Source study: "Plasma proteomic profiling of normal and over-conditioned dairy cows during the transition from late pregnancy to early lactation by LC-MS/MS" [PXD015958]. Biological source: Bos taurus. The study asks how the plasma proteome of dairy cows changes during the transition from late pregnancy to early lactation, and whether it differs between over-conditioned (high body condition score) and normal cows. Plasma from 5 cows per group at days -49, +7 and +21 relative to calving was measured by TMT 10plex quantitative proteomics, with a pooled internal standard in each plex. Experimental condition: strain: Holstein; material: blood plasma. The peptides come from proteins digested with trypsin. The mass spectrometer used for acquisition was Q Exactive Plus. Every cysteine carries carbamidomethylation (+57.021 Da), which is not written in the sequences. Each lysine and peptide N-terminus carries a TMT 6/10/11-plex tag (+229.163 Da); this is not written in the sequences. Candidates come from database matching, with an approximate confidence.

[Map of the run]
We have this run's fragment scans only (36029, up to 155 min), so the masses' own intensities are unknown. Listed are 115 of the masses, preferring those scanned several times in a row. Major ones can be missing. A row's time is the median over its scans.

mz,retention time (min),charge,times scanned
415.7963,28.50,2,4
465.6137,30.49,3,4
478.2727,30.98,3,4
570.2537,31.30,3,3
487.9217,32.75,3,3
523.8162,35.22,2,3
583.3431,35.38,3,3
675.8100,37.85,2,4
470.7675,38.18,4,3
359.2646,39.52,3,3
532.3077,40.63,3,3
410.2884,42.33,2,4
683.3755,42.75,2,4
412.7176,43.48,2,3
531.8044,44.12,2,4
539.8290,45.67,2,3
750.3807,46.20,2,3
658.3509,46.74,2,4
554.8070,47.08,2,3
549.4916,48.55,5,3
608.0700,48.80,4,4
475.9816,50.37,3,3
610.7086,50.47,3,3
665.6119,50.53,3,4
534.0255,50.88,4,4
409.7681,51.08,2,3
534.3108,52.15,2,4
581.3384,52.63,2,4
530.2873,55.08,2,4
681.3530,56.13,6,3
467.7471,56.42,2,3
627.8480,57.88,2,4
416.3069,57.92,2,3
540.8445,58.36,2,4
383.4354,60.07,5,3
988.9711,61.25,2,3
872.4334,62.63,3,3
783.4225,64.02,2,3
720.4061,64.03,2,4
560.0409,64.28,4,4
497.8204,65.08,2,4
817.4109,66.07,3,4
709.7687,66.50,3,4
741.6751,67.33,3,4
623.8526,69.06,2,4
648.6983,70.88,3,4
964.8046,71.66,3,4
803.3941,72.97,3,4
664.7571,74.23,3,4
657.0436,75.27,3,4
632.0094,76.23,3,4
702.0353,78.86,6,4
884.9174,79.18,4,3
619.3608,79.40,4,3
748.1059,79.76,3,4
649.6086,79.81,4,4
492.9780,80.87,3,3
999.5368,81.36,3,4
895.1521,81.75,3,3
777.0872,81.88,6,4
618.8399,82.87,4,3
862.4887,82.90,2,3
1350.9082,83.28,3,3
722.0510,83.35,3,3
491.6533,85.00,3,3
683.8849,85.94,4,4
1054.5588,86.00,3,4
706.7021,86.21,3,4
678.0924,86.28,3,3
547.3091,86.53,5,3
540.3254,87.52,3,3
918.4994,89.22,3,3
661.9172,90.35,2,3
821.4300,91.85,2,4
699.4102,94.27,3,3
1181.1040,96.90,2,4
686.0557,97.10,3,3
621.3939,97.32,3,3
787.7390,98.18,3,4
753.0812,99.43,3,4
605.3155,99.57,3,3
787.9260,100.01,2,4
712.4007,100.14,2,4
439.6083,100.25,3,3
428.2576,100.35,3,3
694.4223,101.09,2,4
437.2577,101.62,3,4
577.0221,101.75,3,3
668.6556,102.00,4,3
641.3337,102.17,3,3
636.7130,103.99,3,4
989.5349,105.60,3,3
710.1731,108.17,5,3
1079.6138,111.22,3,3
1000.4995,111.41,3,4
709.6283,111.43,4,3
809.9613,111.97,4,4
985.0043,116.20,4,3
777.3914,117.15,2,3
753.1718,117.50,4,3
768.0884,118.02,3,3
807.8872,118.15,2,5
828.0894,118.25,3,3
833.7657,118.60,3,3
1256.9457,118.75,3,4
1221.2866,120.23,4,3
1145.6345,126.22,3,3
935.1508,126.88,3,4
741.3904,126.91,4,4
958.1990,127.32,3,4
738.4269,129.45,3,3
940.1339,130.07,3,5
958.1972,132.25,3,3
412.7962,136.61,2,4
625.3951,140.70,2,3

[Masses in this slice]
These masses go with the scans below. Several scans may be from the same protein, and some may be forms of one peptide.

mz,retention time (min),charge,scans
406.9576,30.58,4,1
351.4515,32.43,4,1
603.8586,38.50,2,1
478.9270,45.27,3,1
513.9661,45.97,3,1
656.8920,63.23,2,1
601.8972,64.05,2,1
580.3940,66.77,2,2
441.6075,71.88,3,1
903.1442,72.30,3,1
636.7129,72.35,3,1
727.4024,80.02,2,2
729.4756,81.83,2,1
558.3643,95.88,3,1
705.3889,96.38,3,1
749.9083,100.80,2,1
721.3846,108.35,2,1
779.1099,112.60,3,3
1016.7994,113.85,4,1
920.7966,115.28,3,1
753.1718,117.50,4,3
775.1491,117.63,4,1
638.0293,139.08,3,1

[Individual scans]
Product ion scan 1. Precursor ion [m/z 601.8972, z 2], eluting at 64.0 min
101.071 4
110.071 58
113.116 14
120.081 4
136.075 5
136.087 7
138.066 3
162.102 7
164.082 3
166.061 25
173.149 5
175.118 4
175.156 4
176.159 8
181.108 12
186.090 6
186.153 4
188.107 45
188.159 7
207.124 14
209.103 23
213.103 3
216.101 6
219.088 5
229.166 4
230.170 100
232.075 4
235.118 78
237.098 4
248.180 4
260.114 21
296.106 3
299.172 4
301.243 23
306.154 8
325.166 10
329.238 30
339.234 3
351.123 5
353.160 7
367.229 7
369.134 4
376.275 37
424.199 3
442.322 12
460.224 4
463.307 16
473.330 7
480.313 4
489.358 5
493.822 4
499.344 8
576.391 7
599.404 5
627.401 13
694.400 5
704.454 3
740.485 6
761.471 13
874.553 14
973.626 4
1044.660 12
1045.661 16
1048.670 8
Labelled peaks: 101.071 is imm. Q, 230.170 is intact tag, 299.172 is internal-LGQ, 301.243 is a1, 329.238 is b1, 376.275 is y1, 442.322 is b2, 463.307 is y2, 499.344 is b3, 576.391 is y3, 599.404 is a4, 627.401 is b4, 704.454 is y4, 740.485 is b5, 761.471 is y5, 874.553 is y6
Proposed sequence: VLGQISK (very strong)
From: Complement C5 (C5, F1MY85)

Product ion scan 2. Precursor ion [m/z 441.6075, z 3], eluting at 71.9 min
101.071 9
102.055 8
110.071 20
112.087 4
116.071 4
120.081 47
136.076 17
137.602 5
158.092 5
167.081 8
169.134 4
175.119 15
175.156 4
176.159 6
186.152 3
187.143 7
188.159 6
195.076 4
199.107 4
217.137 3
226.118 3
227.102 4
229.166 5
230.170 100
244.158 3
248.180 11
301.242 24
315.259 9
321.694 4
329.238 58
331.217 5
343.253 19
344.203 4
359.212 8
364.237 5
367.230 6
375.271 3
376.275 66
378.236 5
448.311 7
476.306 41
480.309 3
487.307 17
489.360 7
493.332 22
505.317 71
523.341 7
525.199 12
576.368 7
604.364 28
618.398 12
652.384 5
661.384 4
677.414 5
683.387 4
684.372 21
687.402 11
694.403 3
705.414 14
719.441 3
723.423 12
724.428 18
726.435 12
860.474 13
Labelled peaks: 101.071 is imm. Q, 102.055 is imm. E, 120.081 is imm. F, 230.170 is intact tag, 244.158 is y2-H2O 2+, 301.242 is a1, 329.238 is b1, 376.275 is y1, 448.311 is a2, 476.306 is b2, 487.307 is y2-H2O, 505.317 is y2, 576.368 is a3, 604.364 is b3, 618.398 is y3, 677.414 is a4, 687.402 is b4-H2O, 705.414 is b4
Proposed sequence: VFQTLEK (very strong)
From: Complement C5 (C5, F1MY85)

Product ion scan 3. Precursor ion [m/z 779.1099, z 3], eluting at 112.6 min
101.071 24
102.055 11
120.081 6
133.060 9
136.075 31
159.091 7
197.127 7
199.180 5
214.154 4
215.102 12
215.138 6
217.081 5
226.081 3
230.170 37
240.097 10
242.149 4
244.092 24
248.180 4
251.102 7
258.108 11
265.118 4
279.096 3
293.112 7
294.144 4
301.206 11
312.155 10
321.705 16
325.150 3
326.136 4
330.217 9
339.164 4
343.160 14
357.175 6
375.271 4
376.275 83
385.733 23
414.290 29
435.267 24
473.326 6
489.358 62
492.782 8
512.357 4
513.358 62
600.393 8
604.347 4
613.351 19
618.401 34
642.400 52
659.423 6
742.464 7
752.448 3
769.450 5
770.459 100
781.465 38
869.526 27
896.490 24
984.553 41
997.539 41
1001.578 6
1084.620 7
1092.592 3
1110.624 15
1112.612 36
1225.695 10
Labelled peaks: 101.071 is imm. Q, 102.055 is imm. E, 136.075 is imm. Y, 197.127 is internal-LT-H2O, 214.154 is internal-QL-CO, 215.102 is internal-VD, 215.138 is internal-LT, 217.081 is internal-TD, 230.170 is intact tag, 240.097 is internal-EQ-H2O, 242.149 is internal-QL, 244.092 is internal-DQ, 251.102 is internal-DY-CO, 258.108 is internal-EQ, 265.118 is internal-YE-CO, 279.096 is internal-DY, 293.112 is internal-YE, 301.206 is b1, 339.164 is internal-VEQ-H2O, 343.160 is internal-QVD, 357.175 is internal-VEQ, 376.275 is y1, 414.290 is b2, 489.358 is y2, 513.358 is b3, 600.393 is y3-H2O, 618.401 is y3, 642.400 is b4, 742.464 is a5, 752.448 is b5-H2O, 770.459 is b5, 781.465 is y4, 869.526 is b6, 896.490 is y5, 984.553 is b7, 997.539 is y6, 1084.620 is a8, 1110.624 is y7, 1112.612 is b8, 1225.695 is b9
Proposed sequence: ALVEQVDQLLTDYEIK (very strong)
From: Complement C5 (C5, F1MY85)

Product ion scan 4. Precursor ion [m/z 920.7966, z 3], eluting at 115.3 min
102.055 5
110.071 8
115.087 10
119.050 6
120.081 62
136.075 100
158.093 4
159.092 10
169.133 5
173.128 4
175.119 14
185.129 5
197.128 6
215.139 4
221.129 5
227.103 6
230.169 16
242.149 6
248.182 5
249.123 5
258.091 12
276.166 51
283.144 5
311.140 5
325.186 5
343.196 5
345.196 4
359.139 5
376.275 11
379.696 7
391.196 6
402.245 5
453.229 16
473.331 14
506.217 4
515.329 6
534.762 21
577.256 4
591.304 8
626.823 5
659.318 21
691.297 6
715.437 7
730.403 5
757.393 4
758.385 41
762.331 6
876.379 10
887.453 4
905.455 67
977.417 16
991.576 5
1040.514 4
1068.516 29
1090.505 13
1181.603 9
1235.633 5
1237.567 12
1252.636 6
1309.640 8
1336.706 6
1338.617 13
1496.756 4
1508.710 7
Labelled peaks: 102.055 is imm. E, 120.081 is imm. F, 136.075 is imm. Y, 158.093 is y1-NH3, 175.119 is y1, 185.129 is internal-LA, 197.128 is internal-LT-H2O, 215.139 is internal-LT, 221.129 is internal-TF-CO, 230.169 is intact tag, 242.149 is internal-LAG, 249.123 is internal-TF, 276.166 is y2, 283.144 is internal-FY-CO, 311.140 is internal-FY, 343.196 is internal-AGLT, 345.196 is b1, 391.196 is y3, 506.217 is y4, 577.256 is y5, 659.318 is b4, 691.297 is y6, 758.385 is b5, 762.331 is y7, 876.379 is y8, 887.453 is b6-H2O, 905.455 is b6, 977.417 is y9, 1040.514 is a7, 1068.516 is b7, 1090.505 is y10, 1181.603 is b8, 1237.567 is y11, 1252.636 is b9, 1309.640 is b10, 1338.617 is y12, 1508.710 is y14
Proposed sequence: DNAEVFYLAGLTFLTNANADDTR (very strong)
From: Complement C5 (C5, F1MY85)

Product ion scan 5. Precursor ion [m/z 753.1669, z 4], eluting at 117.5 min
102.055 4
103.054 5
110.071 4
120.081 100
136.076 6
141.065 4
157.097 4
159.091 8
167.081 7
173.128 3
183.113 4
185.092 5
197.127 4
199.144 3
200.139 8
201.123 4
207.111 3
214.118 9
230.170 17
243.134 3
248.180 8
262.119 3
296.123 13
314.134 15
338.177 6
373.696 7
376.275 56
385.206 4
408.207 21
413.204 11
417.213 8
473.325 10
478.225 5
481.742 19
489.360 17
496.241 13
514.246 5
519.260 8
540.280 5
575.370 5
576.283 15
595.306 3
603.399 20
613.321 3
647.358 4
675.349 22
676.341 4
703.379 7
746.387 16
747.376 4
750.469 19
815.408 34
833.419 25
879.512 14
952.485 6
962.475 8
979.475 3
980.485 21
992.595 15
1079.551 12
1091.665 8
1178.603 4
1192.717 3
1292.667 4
Labelled peaks: 102.055 is imm. E, 120.081 is imm. F, 157.097 is internal-GV, 167.081 is internal-PS-H2O, 173.128 is internal-VT-CO, 183.113 is internal-VT-H2O, 185.092 is internal-PS, 199.144 is internal-VV, 201.123 is internal-VT, 214.118 is internal-VN, 230.170 is intact tag, 243.134 is internal-LE, 262.119 is internal-FN, 296.123 is internal-PSE-H2O, 314.134 is internal-PSE, 376.275 is y1, 413.204 is internal-PSEV, 489.360 is y2, 514.246 is internal-PSEVT, 519.260 is b3, 576.283 is b4, 603.399 is y3, 613.321 is internal-PSEVTV, 647.358 is a5, 675.349 is b5, 746.387 is b6, 750.469 is y4, 815.408 is b7-H2O, 833.419 is b7, 879.512 is y5, 952.485 is a8, 962.475 is b8-H2O, 980.485 is b8, 992.595 is y6, 1079.551 is b9, 1091.665 is y7, 1192.717 is y8, 1292.667 is b11
Proposed sequence: SSDGVASFVVNLPSEVTVLEFNIK (very strong)
From: Complement C5 (C5, F1MY85)

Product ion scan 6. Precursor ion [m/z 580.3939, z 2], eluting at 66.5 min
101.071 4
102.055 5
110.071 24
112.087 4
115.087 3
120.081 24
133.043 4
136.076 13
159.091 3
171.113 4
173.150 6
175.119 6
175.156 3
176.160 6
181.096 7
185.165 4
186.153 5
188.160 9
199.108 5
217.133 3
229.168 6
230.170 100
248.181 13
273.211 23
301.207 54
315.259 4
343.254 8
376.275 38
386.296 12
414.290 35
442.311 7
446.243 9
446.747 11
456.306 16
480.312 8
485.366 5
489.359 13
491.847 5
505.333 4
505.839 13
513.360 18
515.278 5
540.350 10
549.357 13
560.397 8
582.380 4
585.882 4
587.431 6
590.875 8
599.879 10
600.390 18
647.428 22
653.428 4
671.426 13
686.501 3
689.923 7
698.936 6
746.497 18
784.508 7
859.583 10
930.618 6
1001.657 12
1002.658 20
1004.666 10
Labelled peaks: 230.170 is intact tag, 273.211 is a1, 301.207 is b1, 376.275 is y1, 386.296 is a2, 414.290 is b2, 485.366 is a3, 489.359 is y2, 513.360 is b3, 560.397 is y3, 582.380 is b4-H2O, 600.390 is b4, 647.428 is y4, 671.426 is b5, 746.497 is y5, 784.508 is b6, 859.583 is y6
Proposed sequence: AIVSALK (strong)
From: Complement C5 (C5, F1MY85)

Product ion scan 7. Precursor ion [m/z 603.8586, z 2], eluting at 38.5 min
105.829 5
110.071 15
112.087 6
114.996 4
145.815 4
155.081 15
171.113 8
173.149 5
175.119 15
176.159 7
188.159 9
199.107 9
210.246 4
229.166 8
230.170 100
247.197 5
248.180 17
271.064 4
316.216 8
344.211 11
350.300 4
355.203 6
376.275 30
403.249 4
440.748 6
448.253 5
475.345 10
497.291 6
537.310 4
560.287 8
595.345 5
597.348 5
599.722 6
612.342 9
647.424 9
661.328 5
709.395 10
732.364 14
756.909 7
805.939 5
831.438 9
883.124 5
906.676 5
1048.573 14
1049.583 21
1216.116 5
Labelled peaks: 230.170 is intact tag, 316.216 is a1, 344.211 is b1, 376.275 is y1, 403.249 is a2, 475.345 is y2, 560.287 is b3, 595.345 is precursor-NH3 2+, 647.424 is y4, 661.328 is b4, 732.364 is b5, 831.438 is b6
Proposed sequence: NSETAVK (strong)
From: Complement C5 (C5, F1MY85)

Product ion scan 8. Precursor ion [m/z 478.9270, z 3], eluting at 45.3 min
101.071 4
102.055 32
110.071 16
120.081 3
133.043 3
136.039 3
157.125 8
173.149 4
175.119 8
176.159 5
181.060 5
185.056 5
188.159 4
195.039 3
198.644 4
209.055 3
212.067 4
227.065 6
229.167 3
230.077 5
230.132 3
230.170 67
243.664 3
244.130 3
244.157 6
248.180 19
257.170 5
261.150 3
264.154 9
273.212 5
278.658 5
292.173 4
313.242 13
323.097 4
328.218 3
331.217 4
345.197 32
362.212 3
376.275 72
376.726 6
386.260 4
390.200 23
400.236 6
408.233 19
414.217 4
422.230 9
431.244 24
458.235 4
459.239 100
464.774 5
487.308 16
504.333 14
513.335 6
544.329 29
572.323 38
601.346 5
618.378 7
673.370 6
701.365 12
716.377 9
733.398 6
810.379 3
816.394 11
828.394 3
Labelled peaks: 101.071 is imm. Q, 102.055 is imm. E, 230.077 is internal-DN, 230.170 is intact tag, 244.157 is y2-NH3 2+, 345.197 is b1, 376.275 is y1, 431.244 is a2, 459.239 is b2, 487.308 is y2-NH3, 504.333 is y2, 544.329 is a3, 572.323 is b3, 601.346 is y3-NH3, 618.378 is y3, 673.370 is a4, 701.365 is b4, 716.377 is y4-NH3, 733.398 is y4, 816.394 is b5
Proposed sequence: DNLEDNQK via the M+1 peak (very strong)
From: Complement C5 (C5, F1MY85)

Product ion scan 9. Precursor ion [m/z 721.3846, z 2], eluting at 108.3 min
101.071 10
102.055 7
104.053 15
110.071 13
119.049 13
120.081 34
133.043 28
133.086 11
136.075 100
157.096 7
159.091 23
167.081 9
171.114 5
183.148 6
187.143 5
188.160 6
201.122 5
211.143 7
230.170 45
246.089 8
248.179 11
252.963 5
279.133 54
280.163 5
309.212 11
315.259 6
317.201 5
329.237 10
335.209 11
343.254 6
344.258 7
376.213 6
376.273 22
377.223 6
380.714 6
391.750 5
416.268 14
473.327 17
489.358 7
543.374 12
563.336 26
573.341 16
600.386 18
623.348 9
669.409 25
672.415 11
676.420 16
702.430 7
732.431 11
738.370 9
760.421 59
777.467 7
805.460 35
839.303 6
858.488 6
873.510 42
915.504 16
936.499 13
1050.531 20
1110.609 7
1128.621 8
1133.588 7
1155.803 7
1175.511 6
Labelled peaks: 102.055 is imm. E, 104.053 is imm. M, 120.081 is imm. F, 136.075 is imm. Y, 230.170 is intact tag, 279.133 is y2, 317.201 is b1, 416.268 is b2, 563.336 is b3, 676.420 is b4, 777.467 is a5, 805.460 is b5, 936.499 is b6, 1050.531 is b7
Proposed sequence: SVFLEMNIPY (very strong)
From: Complement C5 (C5, F1MY85)

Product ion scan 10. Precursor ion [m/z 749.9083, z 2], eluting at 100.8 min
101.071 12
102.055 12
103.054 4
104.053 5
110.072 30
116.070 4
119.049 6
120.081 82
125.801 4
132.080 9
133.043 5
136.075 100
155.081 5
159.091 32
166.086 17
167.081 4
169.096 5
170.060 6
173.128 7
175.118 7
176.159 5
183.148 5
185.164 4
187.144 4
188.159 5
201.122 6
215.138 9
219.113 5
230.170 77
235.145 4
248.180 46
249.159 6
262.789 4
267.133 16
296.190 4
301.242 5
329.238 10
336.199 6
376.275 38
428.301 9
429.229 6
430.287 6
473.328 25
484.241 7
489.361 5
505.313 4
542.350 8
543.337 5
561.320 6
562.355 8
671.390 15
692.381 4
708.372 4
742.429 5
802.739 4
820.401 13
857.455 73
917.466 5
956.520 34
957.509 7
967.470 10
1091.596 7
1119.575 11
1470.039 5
Labelled peaks: 102.055 is imm. E, 120.081 is imm. F, 136.075 is imm. Y, 166.086 is y1, 187.144 is internal-IT-CO, 215.138 is internal-IT, 230.170 is intact tag, 267.133 is y2, 301.242 is a1, 329.238 is b1, 428.301 is b2, 542.350 is b3, 671.390 is b4, 742.429 is b5, 857.455 is b6, 956.520 is b7, 1091.596 is a8, 1119.575 is b8
Proposed sequence: VVNEADVYITF (strong)
From: Complement C5 (C5, F1MY85)

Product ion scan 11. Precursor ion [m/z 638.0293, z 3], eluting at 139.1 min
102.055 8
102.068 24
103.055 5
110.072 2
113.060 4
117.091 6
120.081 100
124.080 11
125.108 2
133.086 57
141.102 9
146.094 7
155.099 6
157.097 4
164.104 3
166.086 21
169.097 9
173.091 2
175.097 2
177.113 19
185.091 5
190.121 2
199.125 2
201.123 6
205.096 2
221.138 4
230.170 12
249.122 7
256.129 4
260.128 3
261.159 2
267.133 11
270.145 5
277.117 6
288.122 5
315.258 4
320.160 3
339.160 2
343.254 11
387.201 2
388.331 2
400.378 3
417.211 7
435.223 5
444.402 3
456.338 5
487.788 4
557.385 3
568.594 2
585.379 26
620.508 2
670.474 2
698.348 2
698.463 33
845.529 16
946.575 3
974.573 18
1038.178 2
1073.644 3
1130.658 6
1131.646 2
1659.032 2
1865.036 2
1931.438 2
Labelled peaks: 102.055 is imm. E, 120.081 is imm. F, 141.102 is internal-PA-CO, 157.097 is internal-VG, 166.086 is y1, 169.097 is internal-PA, 173.091 is internal-AT, 185.091 is internal-SP, 201.123 is internal-LS, 205.096 is internal-GF, 230.170 is intact tag, 249.122 is y2-H2O, 256.129 is internal-SPA, 261.159 is internal-LF, 267.133 is y2, 270.145 is internal-PAT, 277.117 is internal-FE, 315.258 is a1, 320.160 is y3-H2O, 343.254 is b1, 417.211 is y4-H2O, 435.223 is y4, 456.338 is b2, 557.385 is a3, 585.379 is b3, 698.463 is b4, 845.529 is b5, 946.575 is a6, 974.573 is b6, 1073.644 is b7, 1130.658 is b8
Proposed sequence: IIELFEVGFLSPATF (very strong)
From: Complement C5 (C5, F1MY85)

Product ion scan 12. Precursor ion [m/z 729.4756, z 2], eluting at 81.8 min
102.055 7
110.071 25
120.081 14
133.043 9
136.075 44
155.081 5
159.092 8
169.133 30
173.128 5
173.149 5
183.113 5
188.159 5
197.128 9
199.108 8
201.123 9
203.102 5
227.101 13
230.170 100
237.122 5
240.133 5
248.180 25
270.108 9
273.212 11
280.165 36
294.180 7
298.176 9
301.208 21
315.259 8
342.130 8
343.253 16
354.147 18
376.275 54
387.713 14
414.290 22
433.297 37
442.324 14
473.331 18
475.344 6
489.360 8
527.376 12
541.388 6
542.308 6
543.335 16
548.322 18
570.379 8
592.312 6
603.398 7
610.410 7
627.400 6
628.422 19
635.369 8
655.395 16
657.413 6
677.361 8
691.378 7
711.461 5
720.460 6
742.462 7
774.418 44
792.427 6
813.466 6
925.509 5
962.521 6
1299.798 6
Labelled peaks: 230.170 is intact tag, 273.212 is a1, 301.208 is b1, 376.275 is y1, 414.290 is b2, 489.360 is y2, 527.376 is b3, 570.379 is y8-H2O 2+, 603.398 is y3, 610.410 is b4-H2O, 628.422 is b4, 720.460 is precursor-H2O 2+, 742.462 is b5
Proposed sequence: ALLTNLNLK (very strong)
From: Complement C5 (C5, F1MY85)

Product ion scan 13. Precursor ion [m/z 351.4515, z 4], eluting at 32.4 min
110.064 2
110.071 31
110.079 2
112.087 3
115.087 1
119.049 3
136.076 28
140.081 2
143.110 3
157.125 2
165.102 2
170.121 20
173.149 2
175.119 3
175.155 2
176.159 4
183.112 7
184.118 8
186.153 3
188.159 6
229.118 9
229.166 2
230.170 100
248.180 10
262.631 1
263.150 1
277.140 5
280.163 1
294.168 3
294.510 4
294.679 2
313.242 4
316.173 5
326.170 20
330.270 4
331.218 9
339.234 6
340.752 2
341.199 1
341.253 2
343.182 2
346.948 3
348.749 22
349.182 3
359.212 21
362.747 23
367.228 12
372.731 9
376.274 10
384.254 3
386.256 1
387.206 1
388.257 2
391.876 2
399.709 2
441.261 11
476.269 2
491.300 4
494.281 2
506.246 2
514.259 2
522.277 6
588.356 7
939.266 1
Labelled peaks: 110.071 is imm. H, 112.087 is imm. R-NH3, 136.076 is imm. Y, 230.170 is intact tag, 294.510 is y5 3+, 294.679 is y3 2+, 331.218 is a1, 343.182 is b6 3+, 346.948 is precursor-H2O 4+, 359.212 is b1, 372.731 is y4 2+, 376.274 is y1, 399.709 is b4-NH3 2+, 441.261 is y5 2+, 491.300 is y2, 494.281 is a2, 506.246 is internal-HRPD, 514.259 is b6 2+, 522.277 is b2, 588.356 is y3
Proposed sequence: EYHRPDK (very strong)
From: Complement C5 (C5, F1MY85)

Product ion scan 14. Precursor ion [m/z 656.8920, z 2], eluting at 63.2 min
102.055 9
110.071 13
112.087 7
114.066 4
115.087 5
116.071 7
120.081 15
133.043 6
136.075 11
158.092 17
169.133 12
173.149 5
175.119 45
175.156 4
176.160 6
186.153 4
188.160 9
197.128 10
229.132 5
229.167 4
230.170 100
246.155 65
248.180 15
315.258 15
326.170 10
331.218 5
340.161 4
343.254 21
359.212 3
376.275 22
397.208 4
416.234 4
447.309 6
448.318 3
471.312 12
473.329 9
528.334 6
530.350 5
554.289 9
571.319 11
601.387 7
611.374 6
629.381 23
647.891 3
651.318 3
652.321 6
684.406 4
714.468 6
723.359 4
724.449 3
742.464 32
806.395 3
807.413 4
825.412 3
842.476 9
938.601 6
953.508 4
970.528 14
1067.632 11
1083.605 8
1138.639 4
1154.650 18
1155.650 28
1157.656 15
Labelled peaks: 102.055 is imm. E, 112.087 is imm. R-NH3, 158.092 is y1-NH3, 169.133 is internal-PV-CO, 175.119 is y1, 197.128 is internal-PV, 229.132 is y2-NH3, 230.170 is intact tag, 246.155 is y2, 315.258 is a1, 326.170 is internal-PVE, 343.254 is b1, 397.208 is internal-PVEA, 471.312 is b2, 528.334 is b3, 554.289 is y5-NH3, 571.319 is y5, 601.387 is a4, 611.374 is b4-H2O, 629.381 is b4, 647.891 is precursor-H2O 2+, 684.406 is y6, 714.468 is a5, 724.449 is b5-H2O, 742.464 is b5, 842.476 is y8, 953.508 is y9-NH3, 970.528 is y9, 1067.632 is b8
Proposed sequence: LQGTLPVEAR (very strong)
From: Complement C5 (C5, F1MY85)

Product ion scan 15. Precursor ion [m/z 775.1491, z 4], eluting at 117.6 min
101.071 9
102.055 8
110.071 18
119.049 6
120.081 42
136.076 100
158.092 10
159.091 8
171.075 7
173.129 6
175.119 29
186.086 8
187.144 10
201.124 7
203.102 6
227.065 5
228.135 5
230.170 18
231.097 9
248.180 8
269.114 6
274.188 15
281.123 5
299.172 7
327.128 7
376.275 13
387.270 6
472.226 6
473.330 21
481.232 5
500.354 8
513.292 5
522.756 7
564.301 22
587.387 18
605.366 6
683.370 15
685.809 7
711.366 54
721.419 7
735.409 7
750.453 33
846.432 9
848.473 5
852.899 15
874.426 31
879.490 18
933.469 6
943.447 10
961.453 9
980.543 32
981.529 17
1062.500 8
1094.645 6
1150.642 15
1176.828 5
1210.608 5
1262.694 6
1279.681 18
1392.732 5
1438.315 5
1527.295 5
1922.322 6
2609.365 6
Labelled peaks: 101.071 is imm. Q, 102.055 is imm. E, 120.081 is imm. F, 136.076 is imm. Y, 158.092 is y1-NH3, 173.129 is internal-SL-CO, 175.119 is y1, 186.086 is internal-NA, 201.124 is internal-SL, 203.102 is internal-TE-CO, 228.135 is internal-IN, 230.170 is intact tag, 231.097 is internal-TE, 274.188 is y2, 299.172 is internal-INA, 387.270 is y3, 500.354 is y4, 564.301 is b4, 587.387 is y5, 683.370 is a5, 711.366 is b5, 750.453 is y6, 846.432 is a6, 874.426 is b6, 879.490 is y7, 933.469 is a7, 943.447 is b7-H2O, 961.453 is b7, 980.543 is y8, 1062.500 is b8, 1150.642 is y10, 1279.681 is y11
Proposed sequence: YGGGFYSTQDTINAIEGLTEYSLLVR via the M+1 peak (very strong)
From: Complement C5 (C5, F1MY85)

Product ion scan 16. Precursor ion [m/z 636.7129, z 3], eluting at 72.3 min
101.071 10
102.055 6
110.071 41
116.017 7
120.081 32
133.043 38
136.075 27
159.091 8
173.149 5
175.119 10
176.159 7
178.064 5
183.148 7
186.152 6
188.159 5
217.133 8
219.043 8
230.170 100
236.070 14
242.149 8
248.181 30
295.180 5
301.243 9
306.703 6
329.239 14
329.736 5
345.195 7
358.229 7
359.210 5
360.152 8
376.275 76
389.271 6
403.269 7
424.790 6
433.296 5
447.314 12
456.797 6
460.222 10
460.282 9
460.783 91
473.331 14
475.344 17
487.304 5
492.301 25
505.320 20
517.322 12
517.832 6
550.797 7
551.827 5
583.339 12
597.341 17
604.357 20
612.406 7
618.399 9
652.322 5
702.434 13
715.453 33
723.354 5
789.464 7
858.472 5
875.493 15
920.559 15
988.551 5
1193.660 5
Labelled peaks: 102.055 is imm. E, 120.081 is imm. F, 133.043 is imm. C(cam), 230.170 is intact tag, 329.736 is b2 2+, 358.229 is y4 2+, 376.275 is y1, 403.269 is b3 2+, 460.783 is b4 2+, 487.304 is y2-H2O, 505.320 is y2, 517.322 is b5 2+, 597.341 is b6 2+, 618.399 is y3, 715.453 is y4, 858.472 is y5-NH3, 875.493 is y5, 920.559 is b4, 988.551 is y6, 1193.660 is b6
Proposed sequence: KAFDICPLEK (very strong)
From: Complement C5 (C5, F1MY85)

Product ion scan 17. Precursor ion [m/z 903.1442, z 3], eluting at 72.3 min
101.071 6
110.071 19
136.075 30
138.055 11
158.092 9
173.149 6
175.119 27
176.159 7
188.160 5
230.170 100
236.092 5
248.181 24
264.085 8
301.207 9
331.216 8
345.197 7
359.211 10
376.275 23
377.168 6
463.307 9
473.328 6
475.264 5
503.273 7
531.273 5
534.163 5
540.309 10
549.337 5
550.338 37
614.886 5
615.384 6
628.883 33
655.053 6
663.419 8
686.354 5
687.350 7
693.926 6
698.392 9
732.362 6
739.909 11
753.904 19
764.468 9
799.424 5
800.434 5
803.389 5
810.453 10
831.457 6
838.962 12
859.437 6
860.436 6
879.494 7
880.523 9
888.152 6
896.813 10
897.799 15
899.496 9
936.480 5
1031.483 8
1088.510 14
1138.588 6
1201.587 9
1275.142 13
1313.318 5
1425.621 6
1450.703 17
Labelled peaks: 101.071 is imm. Q, 136.075 is imm. Y, 158.092 is y1-NH3, 175.119 is y1, 230.170 is intact tag, 301.207 is b1, 475.264 is y4, 540.309 is b5 2+, 732.362 is y6, 753.904 is b9 2+, 803.389 is y7, 810.453 is b10 2+, 838.962 is b11 2+, 1031.483 is y9, 1088.510 is y10, 1201.587 is y11
Proposed sequence: AYKEELEGQLGPMAQETQAR (strong)
From: Apolipoprotein E (APOE, Q03247)

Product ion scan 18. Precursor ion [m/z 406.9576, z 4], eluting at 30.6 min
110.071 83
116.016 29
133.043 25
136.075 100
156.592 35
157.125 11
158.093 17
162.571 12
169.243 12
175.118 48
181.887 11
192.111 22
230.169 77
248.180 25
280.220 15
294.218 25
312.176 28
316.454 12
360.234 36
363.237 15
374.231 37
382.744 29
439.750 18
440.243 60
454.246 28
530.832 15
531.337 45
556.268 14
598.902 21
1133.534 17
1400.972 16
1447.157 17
Labelled peaks: 110.071 is imm. H, 133.043 is imm. C(cam), 136.075 is imm. Y, 156.592 is y2 2+, 158.093 is y1-NH3, 175.118 is y1, 192.111 is y3 2+, 230.169 is intact tag, 294.218 is b1 2+, 312.176 is y2, 374.231 is b2 2+, 454.246 is b3 2+
Proposed sequence: KCCYDGAHR (very strong)
From: Complement C5 (C5, F1MY85)

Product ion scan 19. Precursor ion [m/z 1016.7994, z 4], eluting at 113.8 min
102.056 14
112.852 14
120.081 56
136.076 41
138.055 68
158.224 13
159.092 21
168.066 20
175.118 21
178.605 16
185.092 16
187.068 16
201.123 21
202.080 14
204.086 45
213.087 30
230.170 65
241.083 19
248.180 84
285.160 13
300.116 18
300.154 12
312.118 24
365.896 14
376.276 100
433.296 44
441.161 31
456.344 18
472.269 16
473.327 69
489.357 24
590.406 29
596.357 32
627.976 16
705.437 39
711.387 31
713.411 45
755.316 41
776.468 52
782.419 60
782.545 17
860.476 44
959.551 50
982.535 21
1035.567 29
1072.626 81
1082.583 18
Labelled peaks: 102.056 is imm. E, 120.081 is imm. F, 159.092 is imm. W, 230.170 is intact tag, 300.116 is internal-PDS, 376.276 is y1, 472.269 is b2, 489.357 is y2, 590.406 is y3, 705.437 is y4, 713.411 is b4, 776.468 is y5, 860.476 is b5, 959.551 is b6, 1035.567 is y7, 1072.626 is b7
Proposed sequence: NQLQFVLPDSLTTWEIQGVGISNSGICVADTLK via the M+2 peak (strong)
From: Complement C5 (C5, F1MY85)

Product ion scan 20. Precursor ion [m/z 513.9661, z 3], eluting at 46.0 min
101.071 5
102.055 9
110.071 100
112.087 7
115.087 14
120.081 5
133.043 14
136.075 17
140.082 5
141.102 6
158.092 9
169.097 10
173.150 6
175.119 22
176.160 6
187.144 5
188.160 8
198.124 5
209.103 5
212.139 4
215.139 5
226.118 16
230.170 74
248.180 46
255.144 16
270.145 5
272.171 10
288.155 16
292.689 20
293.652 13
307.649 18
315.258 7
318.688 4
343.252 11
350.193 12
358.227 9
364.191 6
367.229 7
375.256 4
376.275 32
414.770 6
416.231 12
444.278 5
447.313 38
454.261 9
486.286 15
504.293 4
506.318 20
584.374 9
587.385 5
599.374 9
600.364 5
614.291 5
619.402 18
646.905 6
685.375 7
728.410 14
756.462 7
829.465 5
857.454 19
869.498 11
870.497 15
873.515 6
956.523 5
Labelled peaks: 101.071 is imm. Q, 102.055 is imm. E, 110.071 is imm. H, 230.170 is intact tag, 292.689 is y3 2+, 358.227 is b1, 376.275 is y1, 447.313 is y2, 486.286 is b2, 584.374 is y3, 599.374 is b3, 728.410 is b4, 829.465 is a5, 857.454 is b5, 956.523 is b6
Proposed sequence: QQLEEVHAK (very strong)
From: Apolipoprotein E (APOE, Q03247)

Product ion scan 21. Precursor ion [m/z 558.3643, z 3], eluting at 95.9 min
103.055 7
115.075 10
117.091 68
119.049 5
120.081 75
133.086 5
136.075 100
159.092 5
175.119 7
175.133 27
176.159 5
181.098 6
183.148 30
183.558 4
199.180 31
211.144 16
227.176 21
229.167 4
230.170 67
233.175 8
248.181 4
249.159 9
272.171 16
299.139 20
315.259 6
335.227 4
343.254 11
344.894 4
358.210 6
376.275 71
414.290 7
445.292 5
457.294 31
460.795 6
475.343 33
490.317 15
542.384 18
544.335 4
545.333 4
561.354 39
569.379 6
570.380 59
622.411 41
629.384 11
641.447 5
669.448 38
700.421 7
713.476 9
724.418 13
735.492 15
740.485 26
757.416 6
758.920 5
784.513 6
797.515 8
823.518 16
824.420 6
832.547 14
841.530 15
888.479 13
Labelled peaks: 120.081 is imm. F, 183.148 is internal-PL-CO, 211.144 is internal-PL, 230.170 is intact tag, 315.259 is a1, 343.254 is b1, 358.210 is internal-PLF, 376.275 is y1, 457.294 is b2, 475.343 is y2, 542.384 is a3, 570.380 is b3, 622.411 is y3, 669.448 is b4, 735.492 is y4, 740.485 is b5, 823.518 is b6-H2O, 832.547 is y5, 841.530 is b6
Proposed sequence: LNLVATPLFVK (very strong)
From: Complement C5 (C5, F1MY85)

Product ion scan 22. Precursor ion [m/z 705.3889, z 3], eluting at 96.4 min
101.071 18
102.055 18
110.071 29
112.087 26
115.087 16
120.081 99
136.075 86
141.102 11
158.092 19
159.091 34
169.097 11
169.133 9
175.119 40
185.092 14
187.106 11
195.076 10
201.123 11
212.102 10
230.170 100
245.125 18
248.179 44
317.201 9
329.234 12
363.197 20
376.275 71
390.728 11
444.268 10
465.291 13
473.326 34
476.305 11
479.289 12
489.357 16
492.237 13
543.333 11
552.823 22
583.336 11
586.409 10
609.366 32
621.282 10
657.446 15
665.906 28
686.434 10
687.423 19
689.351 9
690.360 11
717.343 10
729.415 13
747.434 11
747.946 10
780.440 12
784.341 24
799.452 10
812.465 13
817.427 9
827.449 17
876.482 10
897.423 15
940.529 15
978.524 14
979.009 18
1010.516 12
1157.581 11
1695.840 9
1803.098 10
Labelled peaks: 102.055 is imm. E, 112.087 is imm. R-NH3, 120.081 is imm. F, 136.075 is imm. Y, 158.092 is y1-NH3, 175.119 is y1, 230.170 is intact tag, 245.125 is y2-NH3, 329.234 is b1, 363.197 is y3, 444.268 is b2, 479.289 is b6 2+, 492.237 is y4, 552.823 is b7 2+, 583.336 is b3-NH3, 609.366 is b8 2+, 621.282 is y5, 665.906 is b9 2+, 747.434 is b10 2+, 784.341 is y6, 827.449 is b5-NH3, 876.482 is b12 2+, 897.423 is y7, 940.529 is b6-NH3, 1010.516 is y8, 1157.581 is y9
Proposed sequence: VDRPFLFIIYEETSR (very strong)
From: SERPINA10 protein (SERPINA10, A5PJ69)

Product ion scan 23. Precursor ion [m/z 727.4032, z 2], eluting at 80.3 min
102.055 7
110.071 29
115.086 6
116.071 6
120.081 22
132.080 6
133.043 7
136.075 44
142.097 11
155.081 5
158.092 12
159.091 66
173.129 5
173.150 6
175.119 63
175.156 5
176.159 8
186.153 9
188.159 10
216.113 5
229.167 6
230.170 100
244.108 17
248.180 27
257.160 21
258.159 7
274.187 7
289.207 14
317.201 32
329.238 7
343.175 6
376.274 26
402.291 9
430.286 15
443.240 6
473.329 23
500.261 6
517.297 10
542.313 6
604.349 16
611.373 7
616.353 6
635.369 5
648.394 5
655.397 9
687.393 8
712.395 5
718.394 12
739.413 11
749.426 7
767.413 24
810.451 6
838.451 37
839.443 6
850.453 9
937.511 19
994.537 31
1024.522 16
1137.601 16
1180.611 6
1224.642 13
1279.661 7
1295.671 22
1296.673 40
Labelled peaks: 136.075 is imm. Y, 158.092 is y1-NH3, 159.091 is imm. W, 175.119 is y1, 216.113 is internal-GW-CO, 230.170 is intact tag, 244.108 is internal-GW, 257.160 is y2-NH3, 274.187 is y2, 289.207 is a1, 317.201 is b1, 343.175 is internal-VGW, 402.291 is a2, 430.286 is b2, 443.240 is y3-NH3, 500.261 is y4-NH3, 604.349 is b4, 616.353 is y5, 687.393 is y6, 718.394 is precursor-H2O 2+, 739.413 is a5, 767.413 is b5, 810.451 is a6, 838.451 is b6, 850.453 is y7, 937.511 is b7, 994.537 is b8, 1024.522 is y9, 1137.601 is y10, 1180.611 is b9
Proposed sequence: SLSSYAVGWVR (very strong)
From: Ig-like domain-containing protein (A0ABI0NJN8)

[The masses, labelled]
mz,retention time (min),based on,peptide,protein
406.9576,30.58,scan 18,KCCYDGAHR,Complement C5 (F1MY85)
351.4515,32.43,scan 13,EYHRPDK,Complement C5 (F1MY85)
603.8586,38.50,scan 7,NSETAVK,Complement C5 (F1MY85)
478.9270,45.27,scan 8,DNLEDNQK via the M+1 peak,Complement C5 (F1MY85)
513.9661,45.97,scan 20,QQLEEVHAK,APOE
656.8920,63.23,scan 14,LQGTLPVEAR,Complement C5 (F1MY85)
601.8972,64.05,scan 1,VLGQISK,Complement C5 (F1MY85)
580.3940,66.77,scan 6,AIVSALK,Complement C5 (F1MY85)
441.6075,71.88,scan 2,VFQTLEK,Complement C5 (F1MY85)
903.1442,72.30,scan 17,AYKEELEGQLGPMAQETQAR,APOE
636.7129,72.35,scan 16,KAFDICPLEK,Complement C5 (F1MY85)
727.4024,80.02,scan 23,SLSSYAVGWVR,Ig-like domain-containing protein (A0ABI0NJN8)
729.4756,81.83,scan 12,ALLTNLNLK,Complement C5 (F1MY85)
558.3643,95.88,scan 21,LNLVATPLFVK,Complement C5 (F1MY85)
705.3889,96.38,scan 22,VDRPFLFIIYEETSR,SERPINA10
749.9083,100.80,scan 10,VVNEADVYITF,Complement C5 (F1MY85)
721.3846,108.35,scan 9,SVFLEMNIPY,Complement C5 (F1MY85)
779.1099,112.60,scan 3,ALVEQVDQLLTDYEIK,Complement C5 (F1MY85)
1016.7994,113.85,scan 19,NQLQFVLPDSLTTWEIQGVGISNSGICVADTLK via the M+2 peak,Complement C5 (F1MY85)
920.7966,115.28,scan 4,DNAEVFYLAGLTFLTNANADDTR,Complement C5 (F1MY85)
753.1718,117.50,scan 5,SSDGVASFVVNLPSEVTVLEFNIK,Complement C5 (F1MY85)
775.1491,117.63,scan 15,YGGGFYSTQDTINAIEGLTEYSLLVR via the M+1 peak,Complement C5 (F1MY85)
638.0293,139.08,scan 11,IIELFEVGFLSPATF,Complement C5 (F1MY85)

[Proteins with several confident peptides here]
- Scans 1, 2, 3, 4, 5, 6, 7, 8, 9, 10, 11, 12, 13, 14, 15, 16, 18, 19 and 21: 19 peptides of Complement C5 (C5, F1MY85). These scans cover residues 259-269, 273-280, 302-308, 354-364, 413-436, 623-629, 641-663, 697-705, 784-816, 822-831, 1085-1091, 1129-1138, 1154-1163, 1207-1213, 1254-1262, 1280-1305, 1439-1454, 1477-1491 and 1495-1501 of its 1677 residues.
- Scans 17 and 20: 2 peptides of Apolipoprotein E (APOE, Q03247). These scans cover residues 90-109 and 251-259 of its 316 residues.